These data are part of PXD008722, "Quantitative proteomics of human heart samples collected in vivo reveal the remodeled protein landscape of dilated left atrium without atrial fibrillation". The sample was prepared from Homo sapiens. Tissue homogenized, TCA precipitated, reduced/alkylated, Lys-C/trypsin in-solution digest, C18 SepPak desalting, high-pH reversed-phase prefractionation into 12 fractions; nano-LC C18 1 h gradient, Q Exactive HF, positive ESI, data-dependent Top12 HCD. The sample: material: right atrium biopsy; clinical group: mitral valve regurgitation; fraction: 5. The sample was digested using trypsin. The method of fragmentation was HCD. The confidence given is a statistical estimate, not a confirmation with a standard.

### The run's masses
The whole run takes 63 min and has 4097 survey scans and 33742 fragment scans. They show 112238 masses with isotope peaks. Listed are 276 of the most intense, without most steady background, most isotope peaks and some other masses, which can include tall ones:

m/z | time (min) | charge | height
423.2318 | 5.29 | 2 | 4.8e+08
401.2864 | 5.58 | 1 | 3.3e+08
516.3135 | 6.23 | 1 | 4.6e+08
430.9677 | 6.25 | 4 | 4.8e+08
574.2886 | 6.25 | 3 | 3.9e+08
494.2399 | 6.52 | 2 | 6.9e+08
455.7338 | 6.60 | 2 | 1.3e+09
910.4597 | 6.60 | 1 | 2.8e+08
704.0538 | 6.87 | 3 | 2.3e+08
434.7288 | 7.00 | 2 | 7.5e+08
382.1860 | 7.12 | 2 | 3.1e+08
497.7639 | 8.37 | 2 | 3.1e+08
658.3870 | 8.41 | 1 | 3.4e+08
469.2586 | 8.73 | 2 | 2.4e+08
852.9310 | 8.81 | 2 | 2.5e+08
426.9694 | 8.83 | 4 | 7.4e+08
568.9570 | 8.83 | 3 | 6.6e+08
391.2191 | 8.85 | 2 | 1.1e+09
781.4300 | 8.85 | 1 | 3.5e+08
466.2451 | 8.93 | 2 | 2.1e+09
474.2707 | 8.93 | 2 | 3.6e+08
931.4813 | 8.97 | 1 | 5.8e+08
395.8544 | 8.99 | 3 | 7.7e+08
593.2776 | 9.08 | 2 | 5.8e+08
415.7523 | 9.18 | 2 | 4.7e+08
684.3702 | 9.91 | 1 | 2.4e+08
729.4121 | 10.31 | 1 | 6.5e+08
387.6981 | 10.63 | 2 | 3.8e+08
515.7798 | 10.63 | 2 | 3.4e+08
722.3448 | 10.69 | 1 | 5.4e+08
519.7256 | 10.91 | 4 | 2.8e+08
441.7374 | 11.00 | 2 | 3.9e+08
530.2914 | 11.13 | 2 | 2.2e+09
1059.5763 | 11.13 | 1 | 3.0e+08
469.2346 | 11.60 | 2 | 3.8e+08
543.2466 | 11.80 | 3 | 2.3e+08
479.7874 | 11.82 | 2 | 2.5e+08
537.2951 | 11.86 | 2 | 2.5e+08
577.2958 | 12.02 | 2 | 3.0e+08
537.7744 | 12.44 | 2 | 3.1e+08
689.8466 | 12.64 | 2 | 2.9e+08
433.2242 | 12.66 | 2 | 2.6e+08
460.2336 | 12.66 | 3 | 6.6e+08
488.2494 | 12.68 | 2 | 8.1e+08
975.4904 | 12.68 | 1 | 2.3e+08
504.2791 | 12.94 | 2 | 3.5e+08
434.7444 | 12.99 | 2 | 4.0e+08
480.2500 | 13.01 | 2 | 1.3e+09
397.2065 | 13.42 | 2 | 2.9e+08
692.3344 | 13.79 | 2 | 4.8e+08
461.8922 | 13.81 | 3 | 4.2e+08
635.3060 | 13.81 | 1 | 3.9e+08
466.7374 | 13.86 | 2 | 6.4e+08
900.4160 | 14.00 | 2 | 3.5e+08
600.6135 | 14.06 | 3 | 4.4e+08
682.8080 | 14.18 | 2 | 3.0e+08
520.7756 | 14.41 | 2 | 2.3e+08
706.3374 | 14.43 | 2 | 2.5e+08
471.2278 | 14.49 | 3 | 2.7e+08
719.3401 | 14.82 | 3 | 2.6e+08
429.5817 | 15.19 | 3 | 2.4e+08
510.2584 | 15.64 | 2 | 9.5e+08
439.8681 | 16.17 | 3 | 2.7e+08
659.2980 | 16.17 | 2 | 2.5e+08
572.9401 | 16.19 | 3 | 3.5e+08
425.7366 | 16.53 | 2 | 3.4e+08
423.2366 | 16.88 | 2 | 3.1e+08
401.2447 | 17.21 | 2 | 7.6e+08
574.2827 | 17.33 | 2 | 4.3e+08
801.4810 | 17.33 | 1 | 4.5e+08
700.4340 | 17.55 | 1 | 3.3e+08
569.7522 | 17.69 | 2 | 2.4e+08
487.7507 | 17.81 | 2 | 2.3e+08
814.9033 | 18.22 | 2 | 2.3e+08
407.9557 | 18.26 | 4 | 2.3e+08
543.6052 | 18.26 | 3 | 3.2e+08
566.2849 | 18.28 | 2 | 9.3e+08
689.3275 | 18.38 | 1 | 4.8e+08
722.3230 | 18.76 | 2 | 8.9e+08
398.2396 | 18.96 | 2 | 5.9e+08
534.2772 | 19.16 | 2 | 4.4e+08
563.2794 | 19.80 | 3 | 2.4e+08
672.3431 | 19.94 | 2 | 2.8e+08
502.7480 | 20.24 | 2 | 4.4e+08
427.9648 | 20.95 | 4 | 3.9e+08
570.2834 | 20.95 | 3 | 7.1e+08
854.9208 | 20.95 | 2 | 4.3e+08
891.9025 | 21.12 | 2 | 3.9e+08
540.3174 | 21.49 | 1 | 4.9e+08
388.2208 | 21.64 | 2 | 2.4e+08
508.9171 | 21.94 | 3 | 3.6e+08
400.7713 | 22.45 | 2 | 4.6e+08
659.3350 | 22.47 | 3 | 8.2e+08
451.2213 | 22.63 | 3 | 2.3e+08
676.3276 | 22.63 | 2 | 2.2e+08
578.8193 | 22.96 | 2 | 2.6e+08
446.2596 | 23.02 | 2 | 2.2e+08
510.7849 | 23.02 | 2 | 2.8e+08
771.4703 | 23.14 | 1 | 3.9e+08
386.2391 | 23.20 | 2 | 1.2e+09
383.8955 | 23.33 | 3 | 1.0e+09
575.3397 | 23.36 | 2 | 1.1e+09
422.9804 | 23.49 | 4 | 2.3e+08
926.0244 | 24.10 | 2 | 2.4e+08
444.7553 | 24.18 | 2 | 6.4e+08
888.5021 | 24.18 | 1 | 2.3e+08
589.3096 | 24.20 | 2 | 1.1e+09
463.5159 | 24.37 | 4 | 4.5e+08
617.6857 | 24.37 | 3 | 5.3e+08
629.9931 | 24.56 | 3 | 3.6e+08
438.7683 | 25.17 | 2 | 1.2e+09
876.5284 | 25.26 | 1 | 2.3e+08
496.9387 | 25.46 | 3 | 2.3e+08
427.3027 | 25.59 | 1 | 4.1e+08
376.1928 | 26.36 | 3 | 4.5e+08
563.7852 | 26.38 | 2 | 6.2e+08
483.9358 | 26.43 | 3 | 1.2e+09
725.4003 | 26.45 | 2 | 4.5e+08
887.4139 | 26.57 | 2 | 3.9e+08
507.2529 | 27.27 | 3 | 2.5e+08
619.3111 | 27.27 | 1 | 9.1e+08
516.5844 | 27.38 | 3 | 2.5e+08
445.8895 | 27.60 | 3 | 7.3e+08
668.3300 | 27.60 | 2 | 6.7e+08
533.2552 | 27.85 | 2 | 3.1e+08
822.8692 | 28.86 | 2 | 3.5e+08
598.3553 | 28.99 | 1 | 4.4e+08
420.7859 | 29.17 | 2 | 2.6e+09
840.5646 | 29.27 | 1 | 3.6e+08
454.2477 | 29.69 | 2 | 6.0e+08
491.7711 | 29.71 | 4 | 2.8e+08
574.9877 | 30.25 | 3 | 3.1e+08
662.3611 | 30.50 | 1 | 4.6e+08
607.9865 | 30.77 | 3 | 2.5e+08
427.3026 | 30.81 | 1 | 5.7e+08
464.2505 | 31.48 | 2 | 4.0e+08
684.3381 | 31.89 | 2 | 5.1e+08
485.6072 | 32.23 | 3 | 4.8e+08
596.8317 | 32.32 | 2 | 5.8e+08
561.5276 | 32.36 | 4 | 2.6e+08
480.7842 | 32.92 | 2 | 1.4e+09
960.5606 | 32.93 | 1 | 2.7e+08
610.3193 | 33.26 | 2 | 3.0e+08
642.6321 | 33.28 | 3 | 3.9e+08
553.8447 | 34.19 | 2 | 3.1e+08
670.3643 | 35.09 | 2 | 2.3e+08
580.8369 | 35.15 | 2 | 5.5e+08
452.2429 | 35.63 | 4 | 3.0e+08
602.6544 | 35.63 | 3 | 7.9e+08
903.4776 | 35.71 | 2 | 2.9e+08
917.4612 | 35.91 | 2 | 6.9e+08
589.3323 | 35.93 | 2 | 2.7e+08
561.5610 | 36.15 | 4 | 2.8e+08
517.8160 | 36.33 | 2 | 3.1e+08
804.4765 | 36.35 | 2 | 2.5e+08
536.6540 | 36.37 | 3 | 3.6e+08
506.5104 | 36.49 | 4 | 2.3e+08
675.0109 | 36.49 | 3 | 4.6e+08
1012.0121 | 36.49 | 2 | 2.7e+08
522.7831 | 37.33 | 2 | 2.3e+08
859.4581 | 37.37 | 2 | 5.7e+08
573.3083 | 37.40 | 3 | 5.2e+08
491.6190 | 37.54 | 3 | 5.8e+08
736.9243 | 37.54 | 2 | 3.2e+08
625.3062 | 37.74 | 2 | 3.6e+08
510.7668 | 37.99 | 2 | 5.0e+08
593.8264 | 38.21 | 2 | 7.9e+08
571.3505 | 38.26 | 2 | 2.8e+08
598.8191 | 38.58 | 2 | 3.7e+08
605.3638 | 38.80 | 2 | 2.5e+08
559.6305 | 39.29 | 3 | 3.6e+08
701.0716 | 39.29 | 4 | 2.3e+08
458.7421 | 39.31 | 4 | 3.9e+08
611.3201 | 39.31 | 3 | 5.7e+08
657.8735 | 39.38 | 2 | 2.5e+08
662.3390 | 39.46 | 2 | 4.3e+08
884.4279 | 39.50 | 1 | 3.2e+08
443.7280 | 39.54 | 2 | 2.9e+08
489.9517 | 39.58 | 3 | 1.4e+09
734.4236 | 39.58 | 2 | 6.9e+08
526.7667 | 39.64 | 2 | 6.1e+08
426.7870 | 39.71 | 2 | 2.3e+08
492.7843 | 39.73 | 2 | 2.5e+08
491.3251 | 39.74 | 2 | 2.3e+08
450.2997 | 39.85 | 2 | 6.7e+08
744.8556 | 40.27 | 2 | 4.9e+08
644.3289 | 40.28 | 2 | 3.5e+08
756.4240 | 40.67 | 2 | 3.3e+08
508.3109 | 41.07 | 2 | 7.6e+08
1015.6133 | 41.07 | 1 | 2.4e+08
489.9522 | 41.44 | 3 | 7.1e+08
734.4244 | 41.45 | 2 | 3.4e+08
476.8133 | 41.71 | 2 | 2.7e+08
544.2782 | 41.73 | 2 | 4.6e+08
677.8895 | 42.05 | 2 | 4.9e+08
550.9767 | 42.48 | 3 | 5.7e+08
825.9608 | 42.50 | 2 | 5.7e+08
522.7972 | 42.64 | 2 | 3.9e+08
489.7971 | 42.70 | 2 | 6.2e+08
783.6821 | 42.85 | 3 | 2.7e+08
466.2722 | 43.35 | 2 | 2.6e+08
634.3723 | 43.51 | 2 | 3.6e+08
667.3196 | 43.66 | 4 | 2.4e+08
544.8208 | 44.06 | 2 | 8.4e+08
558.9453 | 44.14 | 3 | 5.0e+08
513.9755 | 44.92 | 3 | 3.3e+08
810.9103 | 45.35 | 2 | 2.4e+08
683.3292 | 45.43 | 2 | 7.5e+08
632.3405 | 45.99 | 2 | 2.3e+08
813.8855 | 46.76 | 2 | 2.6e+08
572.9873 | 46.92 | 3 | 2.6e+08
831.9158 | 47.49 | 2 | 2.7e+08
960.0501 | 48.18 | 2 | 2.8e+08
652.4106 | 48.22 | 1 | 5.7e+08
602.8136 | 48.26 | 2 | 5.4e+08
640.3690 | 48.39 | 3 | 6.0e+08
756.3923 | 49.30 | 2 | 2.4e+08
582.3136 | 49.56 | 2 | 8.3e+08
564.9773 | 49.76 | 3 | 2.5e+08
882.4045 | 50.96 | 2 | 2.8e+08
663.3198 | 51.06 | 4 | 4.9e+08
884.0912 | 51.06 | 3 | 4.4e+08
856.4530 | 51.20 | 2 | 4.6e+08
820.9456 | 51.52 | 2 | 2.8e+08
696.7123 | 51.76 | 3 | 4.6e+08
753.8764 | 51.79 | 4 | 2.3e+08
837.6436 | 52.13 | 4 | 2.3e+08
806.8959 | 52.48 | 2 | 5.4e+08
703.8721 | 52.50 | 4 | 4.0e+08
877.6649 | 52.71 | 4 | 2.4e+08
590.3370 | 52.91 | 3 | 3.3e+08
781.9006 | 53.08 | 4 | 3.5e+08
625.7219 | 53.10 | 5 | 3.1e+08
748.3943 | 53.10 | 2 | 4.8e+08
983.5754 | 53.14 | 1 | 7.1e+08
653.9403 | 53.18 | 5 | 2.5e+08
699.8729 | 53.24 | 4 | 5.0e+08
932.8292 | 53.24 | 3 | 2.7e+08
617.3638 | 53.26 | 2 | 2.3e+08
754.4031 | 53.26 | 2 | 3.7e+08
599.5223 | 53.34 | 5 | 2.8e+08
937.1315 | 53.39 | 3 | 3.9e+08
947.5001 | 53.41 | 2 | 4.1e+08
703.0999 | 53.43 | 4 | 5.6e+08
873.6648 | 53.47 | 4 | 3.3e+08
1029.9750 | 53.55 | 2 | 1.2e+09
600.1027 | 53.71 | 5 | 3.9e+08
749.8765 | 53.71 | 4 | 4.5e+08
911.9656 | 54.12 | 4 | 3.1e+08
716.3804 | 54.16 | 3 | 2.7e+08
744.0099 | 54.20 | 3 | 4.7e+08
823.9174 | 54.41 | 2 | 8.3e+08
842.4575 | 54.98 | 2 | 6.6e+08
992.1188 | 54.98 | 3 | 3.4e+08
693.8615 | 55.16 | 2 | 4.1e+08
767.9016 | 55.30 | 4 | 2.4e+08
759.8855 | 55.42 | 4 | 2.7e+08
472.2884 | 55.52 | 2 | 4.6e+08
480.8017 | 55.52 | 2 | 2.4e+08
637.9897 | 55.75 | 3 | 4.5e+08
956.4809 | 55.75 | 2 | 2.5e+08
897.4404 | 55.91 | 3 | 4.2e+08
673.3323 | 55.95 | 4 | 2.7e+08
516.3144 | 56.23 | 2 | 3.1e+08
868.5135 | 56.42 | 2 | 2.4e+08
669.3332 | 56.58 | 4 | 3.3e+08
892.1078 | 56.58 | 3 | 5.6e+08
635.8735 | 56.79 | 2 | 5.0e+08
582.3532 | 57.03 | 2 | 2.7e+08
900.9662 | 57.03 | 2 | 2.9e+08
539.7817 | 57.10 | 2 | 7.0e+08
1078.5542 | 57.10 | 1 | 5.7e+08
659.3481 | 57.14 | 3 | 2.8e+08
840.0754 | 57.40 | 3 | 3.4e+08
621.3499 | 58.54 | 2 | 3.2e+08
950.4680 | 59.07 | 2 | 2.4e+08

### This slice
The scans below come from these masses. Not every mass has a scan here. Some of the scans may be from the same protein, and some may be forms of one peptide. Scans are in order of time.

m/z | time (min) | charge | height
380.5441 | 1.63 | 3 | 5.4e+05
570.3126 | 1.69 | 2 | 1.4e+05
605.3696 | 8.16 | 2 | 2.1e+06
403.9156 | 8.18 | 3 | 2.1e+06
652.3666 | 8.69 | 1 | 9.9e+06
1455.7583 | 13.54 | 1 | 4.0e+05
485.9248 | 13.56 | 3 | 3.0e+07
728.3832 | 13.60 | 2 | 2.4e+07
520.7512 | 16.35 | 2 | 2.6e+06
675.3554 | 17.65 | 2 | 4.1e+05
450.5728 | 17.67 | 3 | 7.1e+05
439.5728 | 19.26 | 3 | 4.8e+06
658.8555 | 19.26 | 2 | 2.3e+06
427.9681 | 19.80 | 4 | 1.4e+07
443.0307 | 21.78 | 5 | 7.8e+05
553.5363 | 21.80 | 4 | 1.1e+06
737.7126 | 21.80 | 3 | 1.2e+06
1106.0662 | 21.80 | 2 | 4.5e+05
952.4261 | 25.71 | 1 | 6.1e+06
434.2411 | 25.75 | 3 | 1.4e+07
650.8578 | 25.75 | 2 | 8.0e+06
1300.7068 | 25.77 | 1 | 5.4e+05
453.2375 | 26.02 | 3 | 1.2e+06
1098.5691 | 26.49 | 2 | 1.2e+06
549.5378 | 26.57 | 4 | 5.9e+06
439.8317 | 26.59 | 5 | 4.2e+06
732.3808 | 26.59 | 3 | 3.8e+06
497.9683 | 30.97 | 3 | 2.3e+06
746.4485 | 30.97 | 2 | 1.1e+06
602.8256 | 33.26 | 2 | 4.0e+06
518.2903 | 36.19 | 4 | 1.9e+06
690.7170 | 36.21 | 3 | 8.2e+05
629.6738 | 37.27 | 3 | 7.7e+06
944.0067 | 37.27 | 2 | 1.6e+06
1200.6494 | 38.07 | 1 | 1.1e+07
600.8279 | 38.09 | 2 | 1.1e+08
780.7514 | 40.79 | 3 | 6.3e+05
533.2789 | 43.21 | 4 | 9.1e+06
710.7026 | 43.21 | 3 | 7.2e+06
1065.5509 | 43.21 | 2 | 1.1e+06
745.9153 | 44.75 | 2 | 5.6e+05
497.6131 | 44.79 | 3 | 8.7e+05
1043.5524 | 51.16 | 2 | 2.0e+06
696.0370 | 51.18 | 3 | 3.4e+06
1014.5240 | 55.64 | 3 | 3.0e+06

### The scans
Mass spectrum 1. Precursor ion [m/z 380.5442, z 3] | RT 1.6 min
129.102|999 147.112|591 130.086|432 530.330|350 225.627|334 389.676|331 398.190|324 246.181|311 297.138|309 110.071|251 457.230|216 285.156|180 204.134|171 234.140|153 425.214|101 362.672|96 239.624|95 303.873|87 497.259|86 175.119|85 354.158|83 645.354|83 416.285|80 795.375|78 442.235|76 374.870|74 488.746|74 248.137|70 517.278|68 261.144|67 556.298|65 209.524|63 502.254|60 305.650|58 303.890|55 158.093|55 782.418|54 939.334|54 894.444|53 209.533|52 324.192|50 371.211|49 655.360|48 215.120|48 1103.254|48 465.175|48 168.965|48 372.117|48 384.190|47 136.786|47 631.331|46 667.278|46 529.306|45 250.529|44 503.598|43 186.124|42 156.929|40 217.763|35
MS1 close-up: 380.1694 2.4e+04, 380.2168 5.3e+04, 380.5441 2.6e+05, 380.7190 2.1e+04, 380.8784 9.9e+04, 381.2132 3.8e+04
Proposed peptide: KQTHN[Deamidated]NAVVK, probability 0.98
Ion assignments: y1-H2O 129.102; y1 147.112; y1-NH3 130.086; y5 530.330; b7-NH3(2+) 389.676; b7(2+) 398.190; y2 246.181; b5-NH3(2+) 297.138; immonium H 110.071; int NAV 285.156; b6(2+) 362.672; b4-NH3(2+) 239.624; b9(2+) 497.259; b6-NH3(2+) 354.158; y6 645.354; y4 416.285; b7 795.375; y8(2+) 442.235; prec-NH3(3+) 374.870; b9-NH3(2+) 488.746; b4(2+) 248.137; b5(2+) 305.650; y7 782.418; b8 894.444

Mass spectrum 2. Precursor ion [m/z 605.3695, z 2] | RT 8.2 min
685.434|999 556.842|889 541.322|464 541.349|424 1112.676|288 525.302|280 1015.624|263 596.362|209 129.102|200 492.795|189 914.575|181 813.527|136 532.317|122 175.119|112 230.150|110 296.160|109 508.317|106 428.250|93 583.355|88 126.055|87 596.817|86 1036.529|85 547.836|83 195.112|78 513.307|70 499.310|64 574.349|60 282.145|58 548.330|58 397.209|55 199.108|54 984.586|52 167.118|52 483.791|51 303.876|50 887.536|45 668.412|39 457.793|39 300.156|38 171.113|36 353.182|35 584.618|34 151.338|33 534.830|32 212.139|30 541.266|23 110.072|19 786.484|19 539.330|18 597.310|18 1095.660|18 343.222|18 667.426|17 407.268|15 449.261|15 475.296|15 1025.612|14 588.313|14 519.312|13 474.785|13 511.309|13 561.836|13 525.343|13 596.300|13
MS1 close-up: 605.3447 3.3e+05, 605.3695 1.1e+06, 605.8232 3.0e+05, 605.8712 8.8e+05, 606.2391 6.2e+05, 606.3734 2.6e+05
Proposed peptide: PPTTKPLTARK, probability 0.99
Ion assignments: y6 685.434; y10(2+) 556.842; y10 1112.676; b5 525.302; y9 1015.624; prec-H2O(2+) 596.362; y1-H2O 129.102; y8 914.575; y7 813.527; b10(2+) 532.317; int TK 230.150; b3 296.160; y9(2+) 508.317; int PTTK 428.250; y10-H2O(2+) 547.836; b2 195.112; y9-H2O(2+) 499.310; int PTT-H2O 282.145; y10-NH3(2+) 548.330; b4 397.209; int PT 199.108; a2 167.118; y6-NH3 668.412; y8(2+) 457.793; int PTT 300.156; int PT-CO 171.113; int TK-H2O 212.139; int PLTAR 539.330; y10-NH3 1095.660; y6(2+) 343.222; y6-H2O 667.426; y7(2+) 407.268; y4 475.296

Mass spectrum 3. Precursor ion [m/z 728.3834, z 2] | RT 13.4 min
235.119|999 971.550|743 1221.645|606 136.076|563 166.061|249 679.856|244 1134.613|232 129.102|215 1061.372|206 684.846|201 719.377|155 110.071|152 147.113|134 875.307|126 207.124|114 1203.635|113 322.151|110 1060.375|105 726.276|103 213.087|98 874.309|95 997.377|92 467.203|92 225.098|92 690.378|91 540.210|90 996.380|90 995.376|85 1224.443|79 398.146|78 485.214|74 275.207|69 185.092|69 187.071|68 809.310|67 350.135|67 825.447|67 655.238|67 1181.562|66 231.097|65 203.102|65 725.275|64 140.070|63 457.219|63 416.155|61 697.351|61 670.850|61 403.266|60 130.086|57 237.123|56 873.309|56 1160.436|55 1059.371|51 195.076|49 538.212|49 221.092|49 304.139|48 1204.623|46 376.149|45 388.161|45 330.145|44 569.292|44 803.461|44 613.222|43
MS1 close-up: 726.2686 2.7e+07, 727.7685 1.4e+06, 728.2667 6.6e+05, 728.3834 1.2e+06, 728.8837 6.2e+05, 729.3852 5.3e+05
Proposed peptide: PHSYPALSAEQKK, probability 0.99
Ion assignments: b2 235.119; y9 971.550; y11 1221.645; immonium Y 136.076; y12(2+) 679.856; y10 1134.613; y1-H2O 129.102; prec-H2O(2+) 719.377; immonium H 110.071; y1 147.113; a2 207.124; y11-H2O 1203.635; b3 322.151; b4-H2O 467.203; int HS 225.098; y6 690.378; b4 485.214; y2 275.207; b11 1181.562; a4 457.219; y12-H2O(2+) 670.850; y3 403.266; y1-NH3 130.086; b3-H2O 304.139; y11-NH3 1204.623; int HSY 388.161; int PALSAE 569.292; y7 803.461

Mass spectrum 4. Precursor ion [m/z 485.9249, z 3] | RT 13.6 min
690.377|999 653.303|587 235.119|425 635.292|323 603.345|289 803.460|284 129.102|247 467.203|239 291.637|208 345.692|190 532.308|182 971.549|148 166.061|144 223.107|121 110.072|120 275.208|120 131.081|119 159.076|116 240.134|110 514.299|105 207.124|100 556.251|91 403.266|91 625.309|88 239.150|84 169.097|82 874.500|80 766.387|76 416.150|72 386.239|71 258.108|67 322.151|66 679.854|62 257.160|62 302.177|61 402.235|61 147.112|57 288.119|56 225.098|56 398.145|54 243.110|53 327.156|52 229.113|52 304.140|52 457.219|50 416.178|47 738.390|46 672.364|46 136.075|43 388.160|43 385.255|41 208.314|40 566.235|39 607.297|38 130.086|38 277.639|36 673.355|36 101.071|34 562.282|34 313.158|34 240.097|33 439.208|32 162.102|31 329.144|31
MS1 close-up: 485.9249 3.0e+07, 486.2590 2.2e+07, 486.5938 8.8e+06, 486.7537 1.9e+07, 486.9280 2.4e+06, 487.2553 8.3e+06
Same neutral mass as scan 3, in a different charge state and at about the same time. Shared peaks include scan 3's b3, y1, y2, y3, y6, y7, y9 and y12(2+).
Proposed peptide: PHSYPALSAEQKK, probability 0.99
Ion assignments: y6 690.377; b6 653.303; b2 235.119; b6-H2O 635.292; y5 603.345; y7 803.460; y1-H2O 129.102; b4-H2O 467.203; b5(2+) 291.637; y6(2+) 345.692; y4 532.308; y9 971.549; immonium H 110.072; y2 275.208; int SA-CO 131.081; int SA 159.076; y4-H2O 514.299; a2 207.124; y3 403.266; a6 625.309; int PA 169.097; y8 874.500; b7 766.387; y3-NH3 386.239; int EQ 258.108; b3 322.151; y12(2+) 679.854; int QK 257.160; y5(2+) 302.177; y7(2+) 402.235; y1 147.112; int SAE 288.119; int HS 225.098; b4(2+) 243.110; b6(2+) 327.156; b3-H2O 304.140; int SAEQ 416.178; a7 738.390; y6-H2O 672.364; immonium Y 136.075; int HSY 388.160; y3-H2O 385.255; y1-NH3 130.086; y6-NH3 673.355; immonium Q 101.071; int EQ-H2O 240.097; int AEQ 329.144

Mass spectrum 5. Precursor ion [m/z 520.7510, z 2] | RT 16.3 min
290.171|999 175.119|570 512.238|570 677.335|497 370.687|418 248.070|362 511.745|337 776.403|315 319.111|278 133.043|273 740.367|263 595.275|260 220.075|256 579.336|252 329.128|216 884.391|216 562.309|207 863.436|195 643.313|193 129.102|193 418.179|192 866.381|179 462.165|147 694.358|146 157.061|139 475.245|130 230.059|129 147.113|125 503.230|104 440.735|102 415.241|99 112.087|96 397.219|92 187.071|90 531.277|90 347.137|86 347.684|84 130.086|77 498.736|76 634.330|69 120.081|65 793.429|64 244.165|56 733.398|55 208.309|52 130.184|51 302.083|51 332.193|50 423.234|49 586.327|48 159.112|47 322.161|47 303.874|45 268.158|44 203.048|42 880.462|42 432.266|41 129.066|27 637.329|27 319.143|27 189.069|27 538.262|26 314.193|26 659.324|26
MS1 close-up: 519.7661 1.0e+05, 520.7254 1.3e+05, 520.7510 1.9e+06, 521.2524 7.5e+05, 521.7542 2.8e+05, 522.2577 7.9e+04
Proposed peptide: C[Carbamidomethyl]SVDFTRR, probability 0.99
Ion assignments: y4(2+) 290.171; y1 175.119; prec-NH3(2+) 512.238; y5-NH3 677.335; b2 248.070; prec-H2O(2+) 511.745; y6-NH3 776.403; a1 133.043; a2 220.075; y4 579.336; b3-H2O 329.128; y4-NH3 562.309; y7-NH3 863.436; b7 866.381; b4 462.165; y5 694.358; b2-H2O 230.059; y7(2+) 440.735; y3-NH3 415.241; immonium R-NH3 112.087; y6(2+) 397.219; b3 347.137; y5(2+) 347.684; immonium F 120.081; y6 793.429; y7 880.462; y3 432.266; a3 319.143; y2-NH3 314.193

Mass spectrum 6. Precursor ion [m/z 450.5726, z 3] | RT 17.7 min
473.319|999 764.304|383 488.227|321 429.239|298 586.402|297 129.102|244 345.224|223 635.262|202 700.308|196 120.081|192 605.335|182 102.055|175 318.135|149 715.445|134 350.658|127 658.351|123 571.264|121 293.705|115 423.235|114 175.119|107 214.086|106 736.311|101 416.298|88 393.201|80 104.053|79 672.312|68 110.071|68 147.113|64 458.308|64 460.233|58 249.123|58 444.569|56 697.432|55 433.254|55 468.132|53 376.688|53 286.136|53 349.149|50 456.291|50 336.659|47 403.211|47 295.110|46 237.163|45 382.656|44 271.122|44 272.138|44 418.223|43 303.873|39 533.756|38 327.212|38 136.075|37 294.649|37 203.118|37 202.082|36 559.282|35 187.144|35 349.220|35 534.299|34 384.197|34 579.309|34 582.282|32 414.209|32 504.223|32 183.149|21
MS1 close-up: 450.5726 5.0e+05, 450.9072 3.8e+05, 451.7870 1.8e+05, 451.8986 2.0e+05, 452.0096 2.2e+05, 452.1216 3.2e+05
Proposed peptide: MRAEM[Oxidation]ELGLRK, probability 0.85; else M[Oxidation]RAEMELGLRK, probability 0.15
The fragments leave the site open.
Ion assignments (first sequence): y4 473.319; b6 764.304; b4 488.227; prec-CH4SO(3+) 429.239; y5 586.402; y1-H2O 129.102; b5 635.262; b6-CH4SO 700.308; immonium E 102.055; b5(2+) 318.135; y6 715.445; b5-CH4SO 571.264; y5(2+) 293.705; a6 736.311; y3 416.298; immonium M 104.053; y1 147.113; a4 460.233; prec-H2O(3+) 444.569; y6-H2O 697.432; y4-NH3 456.291; y4(2+) 237.163; b6(2+) 382.656; b2-NH3 271.122; int GLR 327.212; y6-H2O(2+) 349.220; int RAEM[Oxidation] 504.223

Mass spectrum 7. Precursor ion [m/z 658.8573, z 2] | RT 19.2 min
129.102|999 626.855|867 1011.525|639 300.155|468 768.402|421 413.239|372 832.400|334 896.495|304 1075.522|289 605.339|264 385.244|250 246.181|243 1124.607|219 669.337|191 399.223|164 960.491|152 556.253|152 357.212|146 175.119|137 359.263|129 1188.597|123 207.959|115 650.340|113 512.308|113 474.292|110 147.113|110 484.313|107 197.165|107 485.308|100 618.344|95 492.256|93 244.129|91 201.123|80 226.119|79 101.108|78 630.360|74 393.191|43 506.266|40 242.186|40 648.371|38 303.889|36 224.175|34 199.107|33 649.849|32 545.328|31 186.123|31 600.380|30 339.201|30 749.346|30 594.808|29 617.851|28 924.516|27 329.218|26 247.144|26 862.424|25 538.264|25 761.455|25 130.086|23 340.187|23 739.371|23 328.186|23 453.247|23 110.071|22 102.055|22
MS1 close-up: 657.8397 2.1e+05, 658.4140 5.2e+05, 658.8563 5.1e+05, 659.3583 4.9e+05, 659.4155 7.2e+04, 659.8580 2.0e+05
Proposed peptide: KIDKYLYAM[Oxidation]R, probability 0.99
Ion assignments: prec-CH4SO(2+) 626.855; y8-CH4SO 1011.525; y6-CH4SO 768.402; y6 832.400; y7-CH4SO 896.495; y8 1075.522; y5-CH4SO 605.339; y9-CH4SO 1124.607; y5 669.337; y7 960.491; y4 556.253; b3 357.212; y1 175.119; y9 1188.597; prec-NH3(2+) 650.340; b4 485.308; y4-CH4SO 492.256; a1 101.108; b5-H2O 630.360; y3 393.191; y8-CH4SO(2+) 506.266; b2 242.186; b5 648.371; b2-H2O 224.175; prec-H2O(2+) 649.849; b3-H2O 339.201; y9(2+) 594.808; b7 924.516; a3 329.218; y8(2+) 538.264; b6 761.455; b3-NH3 340.187

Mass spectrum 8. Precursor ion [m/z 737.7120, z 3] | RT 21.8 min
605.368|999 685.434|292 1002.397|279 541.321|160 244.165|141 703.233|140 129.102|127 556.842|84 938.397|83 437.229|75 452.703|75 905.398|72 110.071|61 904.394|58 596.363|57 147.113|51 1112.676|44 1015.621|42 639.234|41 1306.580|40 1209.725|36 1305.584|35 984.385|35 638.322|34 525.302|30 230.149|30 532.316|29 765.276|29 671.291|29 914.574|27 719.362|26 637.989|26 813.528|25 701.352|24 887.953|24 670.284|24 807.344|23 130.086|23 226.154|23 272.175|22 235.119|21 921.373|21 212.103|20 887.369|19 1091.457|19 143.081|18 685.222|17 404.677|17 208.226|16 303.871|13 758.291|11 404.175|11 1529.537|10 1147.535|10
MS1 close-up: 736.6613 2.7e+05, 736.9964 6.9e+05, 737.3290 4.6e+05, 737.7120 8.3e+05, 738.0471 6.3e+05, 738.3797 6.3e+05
Relative to scan 2, this peptide measures about 1001.39 Da heavier. Recurring here: scan 2's y6, y7, y8, y9, y10 and y10(2+).
Proposed peptide: WLHSM[Oxidation]TDDPPTTKPLTARK, probability 0.99
Ion assignments: y11(2+) 605.368; y6 685.434; b8 1002.397; y1-H2O 129.102; y10(2+) 556.842; b8-CH4SO 938.397; b3 437.229; immonium H 110.071; y11-H2O(2+) 596.363; y1 147.113; y10 1112.676; y9 1015.621; y11 1209.725; b8-H2O 984.385; y17(3+)+i 638.322; int PPTTK 525.302; int TK 230.149; b5 671.291; y8 914.574; y17(3+) 637.989; y7 813.528; y16(2+) 887.953; y1-NH3 130.086; int KP 226.154; a2 272.175; b7 887.369

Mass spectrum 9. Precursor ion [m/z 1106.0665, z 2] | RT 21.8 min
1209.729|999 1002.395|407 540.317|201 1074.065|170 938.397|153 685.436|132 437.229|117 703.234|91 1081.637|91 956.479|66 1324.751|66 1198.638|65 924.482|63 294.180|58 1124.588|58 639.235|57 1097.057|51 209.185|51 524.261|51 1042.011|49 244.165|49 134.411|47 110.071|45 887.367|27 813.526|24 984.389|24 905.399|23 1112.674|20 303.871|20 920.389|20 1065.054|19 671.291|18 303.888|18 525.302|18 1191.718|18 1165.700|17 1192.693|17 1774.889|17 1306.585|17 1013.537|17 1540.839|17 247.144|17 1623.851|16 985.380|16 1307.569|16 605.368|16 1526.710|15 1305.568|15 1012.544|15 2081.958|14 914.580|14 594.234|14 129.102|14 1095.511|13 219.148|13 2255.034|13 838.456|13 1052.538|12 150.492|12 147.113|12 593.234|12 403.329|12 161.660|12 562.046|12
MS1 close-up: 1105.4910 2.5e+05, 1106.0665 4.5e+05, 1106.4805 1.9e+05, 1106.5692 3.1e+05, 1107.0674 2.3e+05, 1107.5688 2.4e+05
The same neutral mass as scan 8, in a different charge state and at about the same time. Shared peaks include scan 8's b8, y1, y6, y7, y8, y10, y11 and y11(2+).
Proposed peptide: WLHSM[Oxidation]TDDPPTTKPLTARK, probability 0.99
Ion assignments: y11 1209.729; b8 1002.395; prec-CH4SO(2+) 1074.065; b8-CH4SO 938.397; y6 685.436; b3 437.229; y17(2+) 956.479; y12 1324.751; y17-CH4SO(2+) 924.482; prec-H2O(2+) 1097.057; b4 524.261; immonium H 110.071; b7 887.367; y7 813.526; b8-H2O 984.389; y10 1112.674; b5 671.291; int PPTTK 525.302; y11-H2O 1191.718; y11-NH3 1192.693; y16 1774.889; y14 1540.839; y11(2+) 605.368; b13 1526.710; y8 914.580; y1-H2O 129.102; y1 147.113

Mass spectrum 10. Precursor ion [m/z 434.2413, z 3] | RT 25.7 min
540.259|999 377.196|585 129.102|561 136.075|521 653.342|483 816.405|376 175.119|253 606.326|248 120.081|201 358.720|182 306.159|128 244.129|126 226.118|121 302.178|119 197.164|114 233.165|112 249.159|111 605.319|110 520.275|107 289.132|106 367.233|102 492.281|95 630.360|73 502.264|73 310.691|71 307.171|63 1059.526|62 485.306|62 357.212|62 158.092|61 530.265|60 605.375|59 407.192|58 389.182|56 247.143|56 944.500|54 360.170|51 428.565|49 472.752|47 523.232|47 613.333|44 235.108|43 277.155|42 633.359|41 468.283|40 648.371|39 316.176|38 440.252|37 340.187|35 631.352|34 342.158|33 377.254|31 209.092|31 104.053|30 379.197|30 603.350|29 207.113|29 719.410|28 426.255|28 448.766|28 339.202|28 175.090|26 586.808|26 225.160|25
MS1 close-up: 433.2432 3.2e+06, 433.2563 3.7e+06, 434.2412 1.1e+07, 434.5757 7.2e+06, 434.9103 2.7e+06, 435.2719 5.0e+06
Relative to scan 7, the neutral mass is about 16.00 Da lighter. Shared peaks include that scan's b3, b4, b5 and y1. Shifted by that mass: scan 7's y3 to 377.196, y4 to 540.259, y5 to 653.342, y6 to 816.405, y7 to 944.500.
Proposed peptide: KIDKYLYAMR, probability 0.99
Ion assignments: y4 540.259; y3 377.196; immonium Y 136.075; y5 653.342; y6 816.405; y1 175.119; y2 306.159; int DK 244.129; int YL-CO 249.159; int IDKY 520.275; y2-NH3 289.132; b5-H2O 630.360; y8 1059.526; b4 485.306; b3 357.212; y1-NH3 158.092; y8(2+) 530.265; int DKY 407.192; y7 944.500; y3-NH3 360.170; prec-NH3(3+) 428.565; y7(2+) 472.752; y4-NH3 523.232; int YA 235.108; int YL 277.155; b4-NH3 468.283; b5 648.371; b5-NH3(2+) 316.176; b3-NH3 340.187; immonium M 104.053; int YA-CO 207.113; b3-H2O 339.202; y9(2+) 586.808; b2-NH3 225.160

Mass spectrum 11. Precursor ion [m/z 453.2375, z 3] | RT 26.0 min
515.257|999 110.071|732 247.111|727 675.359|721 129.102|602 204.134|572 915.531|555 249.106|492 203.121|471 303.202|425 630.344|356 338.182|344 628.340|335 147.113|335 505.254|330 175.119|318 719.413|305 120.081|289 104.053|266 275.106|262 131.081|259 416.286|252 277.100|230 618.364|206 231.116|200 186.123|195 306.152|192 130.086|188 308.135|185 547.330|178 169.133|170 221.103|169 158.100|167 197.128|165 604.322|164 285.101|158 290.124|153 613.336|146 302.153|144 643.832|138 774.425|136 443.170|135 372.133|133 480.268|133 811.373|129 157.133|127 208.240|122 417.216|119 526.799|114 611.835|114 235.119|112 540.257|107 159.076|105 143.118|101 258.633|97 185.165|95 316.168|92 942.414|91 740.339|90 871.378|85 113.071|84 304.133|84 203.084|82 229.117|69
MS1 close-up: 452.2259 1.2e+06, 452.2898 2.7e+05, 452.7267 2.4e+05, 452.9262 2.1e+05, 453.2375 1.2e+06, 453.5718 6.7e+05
Proposed peptide: ASM[Oxidation]HPVTAMLVGK, probability 0.99
Ion assignments: immonium H 110.071; y1-H2O 129.102; y2 204.134; y9 915.531; y3 303.202; y1 147.113; y7 719.413; immonium M 104.053; a2 131.081; y4 416.286; y6 618.364; y2-H2O 186.123; y1-NH3 130.086; y5 547.330; int PVTAML 613.336; y12(2+) 643.832; b4 443.170; int SM[Oxidation]H 372.133; b8 811.373; int TAML 417.216; y10(2+) 526.799; y12-CH4SO(2+) 611.835; b2 159.076; int AML 316.168; b9 942.414; b7 740.339; int TAM 304.133

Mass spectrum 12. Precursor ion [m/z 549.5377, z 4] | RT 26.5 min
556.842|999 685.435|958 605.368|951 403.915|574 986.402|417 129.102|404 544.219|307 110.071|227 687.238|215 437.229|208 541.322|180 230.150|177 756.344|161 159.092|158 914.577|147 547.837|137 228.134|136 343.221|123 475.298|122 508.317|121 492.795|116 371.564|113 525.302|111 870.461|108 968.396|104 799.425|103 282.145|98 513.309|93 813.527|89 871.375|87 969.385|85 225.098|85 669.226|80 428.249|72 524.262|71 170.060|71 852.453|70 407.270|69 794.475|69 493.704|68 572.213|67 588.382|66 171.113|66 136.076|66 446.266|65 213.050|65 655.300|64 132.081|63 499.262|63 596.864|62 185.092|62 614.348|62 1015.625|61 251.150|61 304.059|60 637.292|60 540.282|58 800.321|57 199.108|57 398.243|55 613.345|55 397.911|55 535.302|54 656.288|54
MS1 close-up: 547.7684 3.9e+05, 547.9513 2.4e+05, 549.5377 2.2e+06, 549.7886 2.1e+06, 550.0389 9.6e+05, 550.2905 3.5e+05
Against scan 8, this peptide measures about 15.99 Da lighter. Recurring here: scan 8's b3, y6, y7, y8, y9, y10(2+) and y11(2+). Moved by the same mass: scan 8's b5 to 655.300, b7 to 871.375, b8 to 986.402.
Proposed peptide: WLHSMTDDPPTTKPLTARK, probability 0.99
Ion assignments: y10(2+) 556.842; y6 685.435; y11(2+) 605.368; y11(3+) 403.915; b8 986.402; y1-H2O 129.102; immonium H 110.071; b3 437.229; int TK 230.150; b6 756.344; immonium W 159.092; y8 914.577; y10-H2O(2+) 547.837; y6(2+) 343.221; y4 475.298; y9(2+) 508.317; y10(3+) 371.564; int PPTTK 525.302; b8-H2O 968.396; y7 813.527; b7 871.375; int HS 225.098; int PTTK 428.249; b4 524.262; y7(2+) 407.270; b8(2+) 493.704; y5 588.382; int PT-CO 171.113; b5 655.300; y9 1015.625; int LH 251.150; b5-H2O 637.292; int PT 199.108

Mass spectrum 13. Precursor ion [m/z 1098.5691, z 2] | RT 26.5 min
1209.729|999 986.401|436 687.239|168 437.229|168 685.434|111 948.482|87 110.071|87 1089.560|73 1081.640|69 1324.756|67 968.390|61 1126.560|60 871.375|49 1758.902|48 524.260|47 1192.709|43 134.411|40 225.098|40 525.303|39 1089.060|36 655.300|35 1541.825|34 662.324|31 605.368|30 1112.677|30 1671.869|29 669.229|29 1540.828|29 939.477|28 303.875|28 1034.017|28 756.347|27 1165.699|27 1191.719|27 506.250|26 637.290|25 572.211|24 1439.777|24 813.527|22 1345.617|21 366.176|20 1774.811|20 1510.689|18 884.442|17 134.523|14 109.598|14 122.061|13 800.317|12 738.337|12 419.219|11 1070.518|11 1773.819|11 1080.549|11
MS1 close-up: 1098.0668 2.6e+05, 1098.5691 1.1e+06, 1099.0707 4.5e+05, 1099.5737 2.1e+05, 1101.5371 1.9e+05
Proposed peptide: WLHSMTDDPPTTKPLTARK selected as M+1, probability 0.99
Ion assignments: y11 1209.729; b8 986.401; b3 437.229; y6 685.434; y17(2+) 948.482; immonium H 110.071; prec-NH3(2+) 1089.560; y12 1324.756; b8-H2O 968.390; b7 871.375; y16 1758.902; b4 524.260; y11-NH3 1192.709; int HS 225.098; int PPTTK 525.303; prec-H2O(2+) 1089.060; b5 655.300; y14+i 1541.825; y11(2+) 605.368; y10 1112.677; y15 1671.869; y14 1540.828; y17-H2O(2+) 939.477; b6 756.347; y11-H2O 1191.719; b4-H2O 506.250; b5-H2O 637.290; y13 1439.777; y7 813.527; b13 1510.689; b6-H2O 738.337; b3-H2O 419.219

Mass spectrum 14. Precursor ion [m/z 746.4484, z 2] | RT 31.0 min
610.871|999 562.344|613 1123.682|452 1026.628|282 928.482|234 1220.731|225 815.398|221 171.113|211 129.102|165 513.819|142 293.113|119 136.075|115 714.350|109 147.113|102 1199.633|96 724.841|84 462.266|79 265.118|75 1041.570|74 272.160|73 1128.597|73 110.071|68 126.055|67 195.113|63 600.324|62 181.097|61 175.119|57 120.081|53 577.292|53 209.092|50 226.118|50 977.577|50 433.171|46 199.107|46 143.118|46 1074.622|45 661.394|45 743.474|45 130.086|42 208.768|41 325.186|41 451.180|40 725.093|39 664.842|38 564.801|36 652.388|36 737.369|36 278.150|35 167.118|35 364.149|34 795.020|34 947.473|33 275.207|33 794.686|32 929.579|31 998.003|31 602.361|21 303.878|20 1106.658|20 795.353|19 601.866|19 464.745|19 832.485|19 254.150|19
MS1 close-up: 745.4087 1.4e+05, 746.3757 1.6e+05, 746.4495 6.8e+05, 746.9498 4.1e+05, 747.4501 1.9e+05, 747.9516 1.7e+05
Proposed peptide: VATPPPSVLQLNKK, probability 0.99
Ion assignments: y11(2+) 610.871; y10(2+) 562.344; y10 1123.682; y9 1026.628; y11 1220.731; b2 171.113; y1-H2O 129.102; y9(2+) 513.819; y1 147.113; b3 272.160; int PP 195.113; int TP-H2O 181.097; int TP 199.107; a2 143.118; y12(2+) 661.394; y6 743.474; y1-NH3 130.086; y12-H2O(2+) 652.388; int PP-CO 167.118; y2 275.207; y8 929.579; y11-NH3(2+) 602.361; y10-NH3 1106.658; y11-H2O(2+) 601.866; b3-H2O 254.150

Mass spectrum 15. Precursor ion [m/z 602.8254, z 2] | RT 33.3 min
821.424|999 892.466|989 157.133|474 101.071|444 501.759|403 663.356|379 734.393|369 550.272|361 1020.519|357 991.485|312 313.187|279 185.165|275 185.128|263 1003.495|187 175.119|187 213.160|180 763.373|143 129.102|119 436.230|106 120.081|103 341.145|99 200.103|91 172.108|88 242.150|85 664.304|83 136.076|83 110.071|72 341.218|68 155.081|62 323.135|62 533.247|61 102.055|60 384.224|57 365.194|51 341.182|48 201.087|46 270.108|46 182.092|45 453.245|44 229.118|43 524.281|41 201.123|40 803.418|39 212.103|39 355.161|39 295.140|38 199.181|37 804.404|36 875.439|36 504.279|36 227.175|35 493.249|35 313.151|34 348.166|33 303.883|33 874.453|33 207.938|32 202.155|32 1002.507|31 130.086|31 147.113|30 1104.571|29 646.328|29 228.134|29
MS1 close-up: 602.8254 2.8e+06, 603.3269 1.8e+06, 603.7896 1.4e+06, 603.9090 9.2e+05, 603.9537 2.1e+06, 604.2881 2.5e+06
Proposed peptide: ALQASALNAW[Trp->Kynurenin]R, probability 0.90
Ion assignments: y7 821.424; y8 892.466; a2 157.133; immonium Q 101.071; y9-H2O(2+) 501.759; y5 663.356; y6 734.393; y4 550.272; y9 1020.519; b3 313.187; b2 185.128; y9-NH3 1003.495; y1 175.119; y3 436.230; int QA 200.103; int QA-CO 172.108; int LQ 242.150; y4-NH3 533.247; b4 384.224; y2 365.194; b5-H2O 453.245; b6-H2O 524.281; y7-H2O 803.418; y7-NH3 804.404; y8-NH3 875.439; y2-NH3 348.166; y8-H2O 874.453; y9-H2O 1002.507; y5-NH3 646.328; int LN 228.134

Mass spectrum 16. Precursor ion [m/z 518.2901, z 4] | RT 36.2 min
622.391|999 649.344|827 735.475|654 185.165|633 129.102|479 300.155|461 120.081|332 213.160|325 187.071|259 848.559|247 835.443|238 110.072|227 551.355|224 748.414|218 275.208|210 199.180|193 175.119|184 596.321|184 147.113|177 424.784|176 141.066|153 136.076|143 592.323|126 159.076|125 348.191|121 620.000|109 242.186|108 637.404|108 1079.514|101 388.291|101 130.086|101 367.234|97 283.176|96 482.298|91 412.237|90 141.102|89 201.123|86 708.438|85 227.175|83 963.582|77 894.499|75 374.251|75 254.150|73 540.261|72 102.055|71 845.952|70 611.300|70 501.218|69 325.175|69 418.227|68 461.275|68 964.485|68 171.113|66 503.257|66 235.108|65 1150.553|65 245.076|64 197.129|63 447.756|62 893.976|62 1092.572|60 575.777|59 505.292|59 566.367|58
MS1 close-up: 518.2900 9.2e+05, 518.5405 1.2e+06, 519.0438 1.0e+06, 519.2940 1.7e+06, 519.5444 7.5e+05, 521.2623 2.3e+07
Proposed peptide: IVAPGKGILAADESVGSMAKR, probability 0.99
Ion assignments: y6 649.344; a2 185.165; b2 213.160; y8 835.443; y7 748.414; y1 175.119; y18(3+) 596.321; y5 592.323; y19(3+) 620.000; y10 1079.514; int PGK 283.176; y3 374.251; y10(2+) 540.261; immonium E 102.055; y12(2+) 611.300; y6(2+) 325.175; y8(2+) 418.227; y9 964.485; y11 1150.553; y18(2+) 893.976; y11(2+) 575.777; y4 505.292; b6 566.367
Probably co-isolated: ADLIAYLKK, charge 2, m/z 517.82; its peaks: y1 147.113; b2 187.071; y2 275.208; b3 300.155; y3 388.291; y4 551.355; y5 622.391; y6 735.475; y7 848.559; y8 963.582

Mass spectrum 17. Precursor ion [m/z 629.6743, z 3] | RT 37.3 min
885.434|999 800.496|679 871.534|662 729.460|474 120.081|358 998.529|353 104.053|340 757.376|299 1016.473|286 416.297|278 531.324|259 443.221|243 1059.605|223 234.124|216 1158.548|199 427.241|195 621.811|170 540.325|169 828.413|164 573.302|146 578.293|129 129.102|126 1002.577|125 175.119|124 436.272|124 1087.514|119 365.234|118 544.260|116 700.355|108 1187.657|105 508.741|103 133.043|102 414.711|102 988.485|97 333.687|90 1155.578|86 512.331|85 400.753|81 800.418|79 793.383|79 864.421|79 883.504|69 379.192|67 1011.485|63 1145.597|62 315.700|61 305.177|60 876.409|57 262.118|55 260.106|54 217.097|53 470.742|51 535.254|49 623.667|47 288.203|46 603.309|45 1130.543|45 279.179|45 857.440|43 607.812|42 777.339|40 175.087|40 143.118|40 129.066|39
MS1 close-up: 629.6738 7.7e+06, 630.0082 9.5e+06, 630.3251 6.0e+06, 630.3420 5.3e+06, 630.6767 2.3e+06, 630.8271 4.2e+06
Proposed peptide: RAAQLC[Carbamidomethyl]GAGMAAVVDKIR, probability 0.99
Ion assignments: b9 885.434; y7 800.496; y8 871.534; y6 729.460; immonium M 104.053; b7 757.376; b10 1016.473; y3 416.297; y4 531.324; b9(2+) 443.221; y10 1059.605; b12 1158.548; b4 427.241; b5 540.325; b8 828.413; y9 1002.577; y1 175.119; y8(2+) 436.272; b11 1087.514; y6(2+) 365.234; b11(2+) 544.260; b6 700.355; y12 1187.657; b10(2+) 508.741; immonium C(cam) 133.043; b8(2+) 414.711; a10 988.485; a5 512.331; y7(2+) 400.753; a8 800.418; b7(2+) 379.192; y5(2+) 315.700; int AGM 260.106; b11-H2O(2+) 535.254; prec-H2O(3+) 623.667; y2 288.203; y17-NH3(2+) 857.440; int GA 129.066

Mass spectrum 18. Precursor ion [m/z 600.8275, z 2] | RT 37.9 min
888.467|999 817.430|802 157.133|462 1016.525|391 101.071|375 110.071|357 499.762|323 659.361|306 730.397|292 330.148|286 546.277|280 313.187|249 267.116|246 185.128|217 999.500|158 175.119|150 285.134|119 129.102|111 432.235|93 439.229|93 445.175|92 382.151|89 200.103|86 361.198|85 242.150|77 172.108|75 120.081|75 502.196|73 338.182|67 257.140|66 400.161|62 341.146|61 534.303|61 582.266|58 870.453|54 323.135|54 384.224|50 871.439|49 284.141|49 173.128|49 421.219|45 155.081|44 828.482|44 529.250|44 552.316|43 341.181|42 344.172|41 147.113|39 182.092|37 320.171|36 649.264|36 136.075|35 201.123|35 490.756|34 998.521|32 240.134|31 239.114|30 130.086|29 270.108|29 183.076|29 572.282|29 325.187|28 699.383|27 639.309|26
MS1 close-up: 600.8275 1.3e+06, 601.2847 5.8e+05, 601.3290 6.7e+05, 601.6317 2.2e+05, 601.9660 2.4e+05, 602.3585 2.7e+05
Relative to scan 15, the neutral mass is about 4.00 Da lighter. Recurring here: that scan's b2, b3, b4 and y1. Shifted by that mass: that scan's y2 to 361.198, y3 to 432.235, y4 to 546.277, y5 to 659.361, y6 to 730.397.
Proposed peptide: ALQASALNAWR, probability 0.99
Ion assignments: y8 888.467; y7 817.430; a2 157.133; y9 1016.525; immonium Q 101.071; y9-H2O(2+) 499.762; y5 659.361; y6 730.397; y4 546.277; b3 313.187; b2 185.128; y9-NH3 999.500; y1 175.119; y3 432.235; int QA 200.103; y2 361.198; int LQ 242.150; int QA-CO 172.108; y8-H2O 870.453; b4 384.224; y8-NH3 871.439; y4-NH3 529.250; y2-NH3 344.172; y9-H2O 998.521

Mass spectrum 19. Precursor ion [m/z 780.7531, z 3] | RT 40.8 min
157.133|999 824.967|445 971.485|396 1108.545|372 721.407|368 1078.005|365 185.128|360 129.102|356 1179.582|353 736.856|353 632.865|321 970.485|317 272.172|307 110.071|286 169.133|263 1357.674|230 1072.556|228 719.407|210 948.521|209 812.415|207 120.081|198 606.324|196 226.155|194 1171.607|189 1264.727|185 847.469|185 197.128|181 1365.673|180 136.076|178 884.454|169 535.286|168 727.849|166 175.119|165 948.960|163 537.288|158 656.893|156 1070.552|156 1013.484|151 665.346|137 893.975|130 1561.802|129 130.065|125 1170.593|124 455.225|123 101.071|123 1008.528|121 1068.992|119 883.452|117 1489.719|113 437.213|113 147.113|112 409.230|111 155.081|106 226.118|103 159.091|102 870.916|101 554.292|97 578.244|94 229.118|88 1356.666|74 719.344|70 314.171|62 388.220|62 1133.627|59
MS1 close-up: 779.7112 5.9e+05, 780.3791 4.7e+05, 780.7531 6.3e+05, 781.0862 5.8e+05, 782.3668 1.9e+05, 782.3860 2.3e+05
Proposed peptide: VPGAGTAPKPVSVAC[Carbamidomethyl]TQLAFSGPK, probability 0.99
Ion assignments: y10 1108.545; y1-H2O 129.102; y11 1179.582; a2 169.133; y22(2+) 1072.556; y7 719.407; y9 948.521; immonium F 120.081; y6 606.324; a3 226.155; y8 847.469; b2 197.128; y13 1365.673; y5 535.286; y17(2+) 893.975; y15 1561.802; int PGAGTA 455.225; immonium Q 101.071; y20(2+) 1008.528; y1 147.113; int PGA 226.118; b7 554.292; y4 388.220

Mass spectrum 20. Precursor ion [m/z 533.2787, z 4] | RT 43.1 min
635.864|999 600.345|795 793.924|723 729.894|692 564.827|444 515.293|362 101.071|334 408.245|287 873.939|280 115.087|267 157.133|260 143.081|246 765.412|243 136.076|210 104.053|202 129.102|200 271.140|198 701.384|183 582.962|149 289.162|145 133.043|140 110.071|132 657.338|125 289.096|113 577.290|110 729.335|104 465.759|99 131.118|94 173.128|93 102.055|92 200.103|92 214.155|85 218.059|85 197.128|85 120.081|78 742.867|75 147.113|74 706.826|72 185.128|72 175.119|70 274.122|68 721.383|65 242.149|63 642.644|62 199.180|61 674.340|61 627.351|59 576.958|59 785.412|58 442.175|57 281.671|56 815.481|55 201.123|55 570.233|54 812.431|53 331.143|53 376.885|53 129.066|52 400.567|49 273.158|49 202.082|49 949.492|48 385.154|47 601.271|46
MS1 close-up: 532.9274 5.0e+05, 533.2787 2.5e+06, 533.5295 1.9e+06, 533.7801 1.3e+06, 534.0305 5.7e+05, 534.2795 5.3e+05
Proposed peptide: AAQLC[Carbamidomethyl]GAGMAAVVDKIRENR, probability 0.99
Ion assignments: y11(2+) 635.864; y10(2+) 600.345; y15(2+) 793.924; y13(2+) 729.894; y9(2+) 564.827; y8(2+) 515.293; immonium Q 101.071; y6(2+) 408.245; y16(2+) 873.939; a2 115.087; b2 143.081; y14(2+) 765.412; immonium M 104.053; b3 271.140; y12(2+) 701.384; y16(3+) 582.962; y2 289.162; immonium C(cam) 133.043; int C[Carbamidomethyl]GA 289.096; b8 729.335; y7(2+) 465.759; immonium E 102.055; int AQ 200.103; int QL-CO 214.155; int C[Carbamidomethyl]G 218.059; y1 175.119; int LC[Carbamidomethyl] 274.122; y13-NH3(2+) 721.383; int QL 242.149; y11-NH3(2+) 627.351; y15-NH3(2+) 785.412; y6 815.481; int LC[Carbamidomethyl]G 331.143; y9(3+) 376.885; int GA 129.066; y10(3+) 400.567; b6 601.271

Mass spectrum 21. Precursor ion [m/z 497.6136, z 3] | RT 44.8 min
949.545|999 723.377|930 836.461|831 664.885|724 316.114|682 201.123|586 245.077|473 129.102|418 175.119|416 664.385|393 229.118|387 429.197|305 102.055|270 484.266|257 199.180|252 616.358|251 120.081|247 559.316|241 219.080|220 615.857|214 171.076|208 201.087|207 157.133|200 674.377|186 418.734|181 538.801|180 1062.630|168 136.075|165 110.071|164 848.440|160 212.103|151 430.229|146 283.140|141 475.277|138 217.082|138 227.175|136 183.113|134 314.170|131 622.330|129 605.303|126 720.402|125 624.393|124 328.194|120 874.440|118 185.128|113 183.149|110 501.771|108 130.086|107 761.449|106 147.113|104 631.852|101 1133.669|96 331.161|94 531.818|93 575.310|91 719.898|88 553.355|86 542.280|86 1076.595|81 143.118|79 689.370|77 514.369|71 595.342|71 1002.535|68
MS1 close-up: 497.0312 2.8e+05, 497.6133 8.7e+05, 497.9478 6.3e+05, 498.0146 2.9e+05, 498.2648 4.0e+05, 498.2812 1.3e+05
Proposed peptide: IDEAILITW[Dioxidation]TKR, probability 0.90
Ion assignments: y7 949.545; y5 723.377; y6 836.461; int DEA 316.114; a2 201.123; y1 175.119; b2 229.118; b4 429.197; immonium E 102.055; y6(2+) 418.734; y8 1062.630; y7(2+) 475.277; int EAI 314.170; y4 622.330; y4-NH3 605.303; y10(2+) 631.852; y9 1133.669; y8(2+) 531.818; b5 542.280; y11(2+) 689.370

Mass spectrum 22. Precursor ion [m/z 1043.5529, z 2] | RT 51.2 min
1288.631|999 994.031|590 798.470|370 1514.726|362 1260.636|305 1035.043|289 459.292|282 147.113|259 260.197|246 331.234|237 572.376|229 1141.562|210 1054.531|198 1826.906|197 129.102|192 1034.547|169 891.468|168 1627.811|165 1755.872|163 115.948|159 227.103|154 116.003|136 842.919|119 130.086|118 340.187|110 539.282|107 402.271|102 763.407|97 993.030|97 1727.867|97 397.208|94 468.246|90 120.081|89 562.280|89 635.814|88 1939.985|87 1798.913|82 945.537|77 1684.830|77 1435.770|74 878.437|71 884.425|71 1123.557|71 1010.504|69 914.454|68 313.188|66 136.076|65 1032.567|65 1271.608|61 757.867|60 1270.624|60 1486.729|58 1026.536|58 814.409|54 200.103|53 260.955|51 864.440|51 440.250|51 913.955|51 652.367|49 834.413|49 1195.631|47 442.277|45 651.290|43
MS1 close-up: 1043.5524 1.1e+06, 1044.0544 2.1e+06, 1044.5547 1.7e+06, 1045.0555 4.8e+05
Proposed peptide: RTLATGYQYSFPELGAALK, probability 0.99
Ion assignments: b11 1288.631; y8 798.470; b13 1514.726; a11 1260.636; prec-NH3(2+) 1035.043; y5 459.292; y1 147.113; y2 260.197; y3 331.234; y6 572.376; b10 1141.562; b9 1054.531; b17 1826.906; y1-H2O 129.102; prec-H2O(2+) 1034.547; b8 891.468; b14 1627.811; b16 1755.872; int PE 227.103; b15(2+) 842.919; y1-NH3 130.086; int PEL 340.187; int PELGAA 539.282; y4 402.271; b7 763.407; a16 1727.867; int PELG 397.208; int PELGA 468.246; immonium F 120.081; b10-H2O(2+) 562.280; b11-H2O(2+) 635.814; b18 1939.985; a17 1798.913; y9 945.537; b15 1684.830; b16(2+) 878.437; b10-H2O 1123.557; b17(2+)+i 914.454; int LGAA 313.188; immonium Y 136.076; y10 1032.567; b11-NH3 1271.608; b13(2+) 757.867; b11-H2O 1270.624; a13 1486.729; a9 1026.536; b14(2+) 814.409; int GAA 200.103; b17(2+) 913.955; b15-NH3(2+) 834.413; y11 1195.631; b4 442.277

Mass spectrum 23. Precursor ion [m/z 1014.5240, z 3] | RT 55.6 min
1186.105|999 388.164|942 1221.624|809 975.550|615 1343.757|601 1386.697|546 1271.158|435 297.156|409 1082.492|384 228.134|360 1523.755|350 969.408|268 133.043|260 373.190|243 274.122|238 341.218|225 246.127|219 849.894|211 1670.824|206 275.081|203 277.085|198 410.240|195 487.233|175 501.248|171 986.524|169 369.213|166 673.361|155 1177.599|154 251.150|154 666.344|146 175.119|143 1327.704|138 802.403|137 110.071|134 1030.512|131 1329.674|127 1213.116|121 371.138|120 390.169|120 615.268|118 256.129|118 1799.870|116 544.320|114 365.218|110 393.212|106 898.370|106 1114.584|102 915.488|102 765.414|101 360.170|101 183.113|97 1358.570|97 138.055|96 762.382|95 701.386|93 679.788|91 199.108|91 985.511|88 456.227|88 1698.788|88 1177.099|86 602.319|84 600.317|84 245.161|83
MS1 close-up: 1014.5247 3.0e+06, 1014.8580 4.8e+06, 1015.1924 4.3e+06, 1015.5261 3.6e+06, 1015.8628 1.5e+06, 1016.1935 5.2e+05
Proposed peptide: LNC[Carbamidomethyl]LVAPTLFLEFHGSQQALEEQLQR, probability 0.99
Ion assignments: y20(2+) 1186.105; b3 388.164; y21(2+) 1221.624; y12 1386.697; y22(2+) 1271.158; b2 228.134; y13 1523.755; immonium C(cam) 133.043; int C[Carbamidomethyl]LV 373.190; int C[Carbamidomethyl]L 274.122; int C[Carbamidomethyl]L-CO 246.127; y14 1670.824; int NC[Carbamidomethyl] 275.081; int NC[Carbamidomethyl]LV 487.233; b4 501.248; y8 986.524; int VAPT 369.213; y5 673.361; y20-NH3(2+) 1177.599; y1 175.119; y23(2+) 1327.704; y6 802.403; immonium H 110.071; y17(2+) 1030.512; y11 1329.674; y21-NH3(2+) 1213.116; b3-NH3 371.138; y15 1799.870; y4 544.320; y9 1114.584; y7 915.488; a3 360.170; y13(2+) 762.382; int PTLFLE 701.386; int PT 199.108; y20-H2O(2+) 1177.099; b5 600.317

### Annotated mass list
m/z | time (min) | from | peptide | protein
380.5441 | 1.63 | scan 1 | KQTHN[Deamidated]NAVVK | HK1
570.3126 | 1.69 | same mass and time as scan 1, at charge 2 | KQTHN[Deamidated]NAVVK | HK1
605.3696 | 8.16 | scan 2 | PPTTKPLTARK | NDUFA12
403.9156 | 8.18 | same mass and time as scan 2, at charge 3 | PPTTKPLTARK | NDUFA12
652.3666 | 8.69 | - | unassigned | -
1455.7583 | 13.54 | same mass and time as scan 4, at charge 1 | PHSYPALSAEQKK | ALDOC
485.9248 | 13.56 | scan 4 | PHSYPALSAEQKK | ALDOC
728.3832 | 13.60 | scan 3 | PHSYPALSAEQKK | ALDOC
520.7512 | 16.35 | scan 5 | C[Carbamidomethyl]SVDFTRR | LTA4H
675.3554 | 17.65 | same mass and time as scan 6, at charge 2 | MRAEM[Oxidation]ELGLRK (site uncertain) | HK1
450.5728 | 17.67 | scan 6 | MRAEM[Oxidation]ELGLRK (site uncertain) | HK1
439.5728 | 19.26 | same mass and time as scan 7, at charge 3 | KIDKYLYAM[Oxidation]R | HK1
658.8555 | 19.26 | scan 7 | KIDKYLYAM[Oxidation]R | HK1
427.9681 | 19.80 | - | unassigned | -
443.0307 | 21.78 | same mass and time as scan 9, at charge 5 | WLHSM[Oxidation]TDDPPTTKPLTARK | NDUFA12
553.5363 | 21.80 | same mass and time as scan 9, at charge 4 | WLHSM[Oxidation]TDDPPTTKPLTARK | NDUFA12
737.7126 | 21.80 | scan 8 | WLHSM[Oxidation]TDDPPTTKPLTARK | NDUFA12
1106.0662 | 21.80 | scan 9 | WLHSM[Oxidation]TDDPPTTKPLTARK | NDUFA12
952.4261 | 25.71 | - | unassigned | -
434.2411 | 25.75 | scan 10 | KIDKYLYAMR | HK1
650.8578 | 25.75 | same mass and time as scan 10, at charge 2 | KIDKYLYAMR | HK1
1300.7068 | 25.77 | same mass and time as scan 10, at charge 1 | KIDKYLYAMR | HK1
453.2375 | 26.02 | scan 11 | ASM[Oxidation]HPVTAMLVGK | LTA4H
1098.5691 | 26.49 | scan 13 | WLHSMTDDPPTTKPLTARK selected as M+1 | NDUFA12
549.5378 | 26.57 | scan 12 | WLHSMTDDPPTTKPLTARK | NDUFA12
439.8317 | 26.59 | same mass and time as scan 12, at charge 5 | WLHSMTDDPPTTKPLTARK | NDUFA12
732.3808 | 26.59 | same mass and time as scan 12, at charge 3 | WLHSMTDDPPTTKPLTARK | NDUFA12
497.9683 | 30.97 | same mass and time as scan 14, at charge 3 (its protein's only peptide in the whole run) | VATPPPSVLQLNKK | TNS3 (rests on one peptide)
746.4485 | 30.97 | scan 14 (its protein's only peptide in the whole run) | VATPPPSVLQLNKK | TNS3 (rests on one peptide)
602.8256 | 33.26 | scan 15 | ALQASALNAW[Trp->Kynurenin]R | ALDOC
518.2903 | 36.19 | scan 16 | IVAPGKGILAADESVGSMAKR | ALDOC
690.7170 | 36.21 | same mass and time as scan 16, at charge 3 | IVAPGKGILAADESVGSMAKR | ALDOC
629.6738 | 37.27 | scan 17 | RAAQLC[Carbamidomethyl]GAGMAAVVDKIR | HK1
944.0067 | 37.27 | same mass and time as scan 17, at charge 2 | RAAQLC[Carbamidomethyl]GAGMAAVVDKIR | HK1
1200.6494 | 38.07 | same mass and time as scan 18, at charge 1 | ALQASALNAWR | ALDOC
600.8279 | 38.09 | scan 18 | ALQASALNAWR | ALDOC
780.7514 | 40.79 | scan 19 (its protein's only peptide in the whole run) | VPGAGTAPKPVSVAC[Carbamidomethyl]TQLAFSGPK | CASKIN2 (rests on one peptide)
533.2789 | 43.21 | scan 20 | AAQLC[Carbamidomethyl]GAGMAAVVDKIRENR | HK1
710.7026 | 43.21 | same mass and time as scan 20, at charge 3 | AAQLC[Carbamidomethyl]GAGMAAVVDKIRENR | HK1
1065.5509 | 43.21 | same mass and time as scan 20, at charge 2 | AAQLC[Carbamidomethyl]GAGMAAVVDKIRENR | HK1
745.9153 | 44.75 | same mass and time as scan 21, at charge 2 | IDEAILITW[Dioxidation]TKR | HK1
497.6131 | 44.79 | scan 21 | IDEAILITW[Dioxidation]TKR | HK1
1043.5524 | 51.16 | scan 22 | RTLATGYQYSFPELGAALK | SDR39U1
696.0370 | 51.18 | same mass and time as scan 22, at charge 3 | RTLATGYQYSFPELGAALK | SDR39U1
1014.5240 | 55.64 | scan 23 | LNC[Carbamidomethyl]LVAPTLFLEFHGSQQALEEQLQR | LDHD

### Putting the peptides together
- Scans 1, 6, 7, 10, 17, 20 and 21: 6 peptides of Hexokinase-1 (HK1, P19367). These scans cover residues 21-30, 163-174, 491-510 and 829-849 of its 917 residues.
- Scans 2, 8, 9, 12 and 13: 2 peptides of NADH dehydrogenase [ubiquinone] 1 alpha subcomplex subunit 12 (NDUFA12, Q9UI09). These scans cover residues 89-107 of its 145 residues.
- Scans 3, 4, 15, 16 and 18: 3 peptides of Fructose-bisphosphate aldolase C (ALDOC, P09972). These scans cover residues 2-14, 23-43 and 305-315 of its 364 residues.
- Scans 5 and 11: 2 peptides of Leukotriene A-4 hydrolase (LTA4H, P09960). These scans cover residues 26-33 and 594-606 of its 611 residues.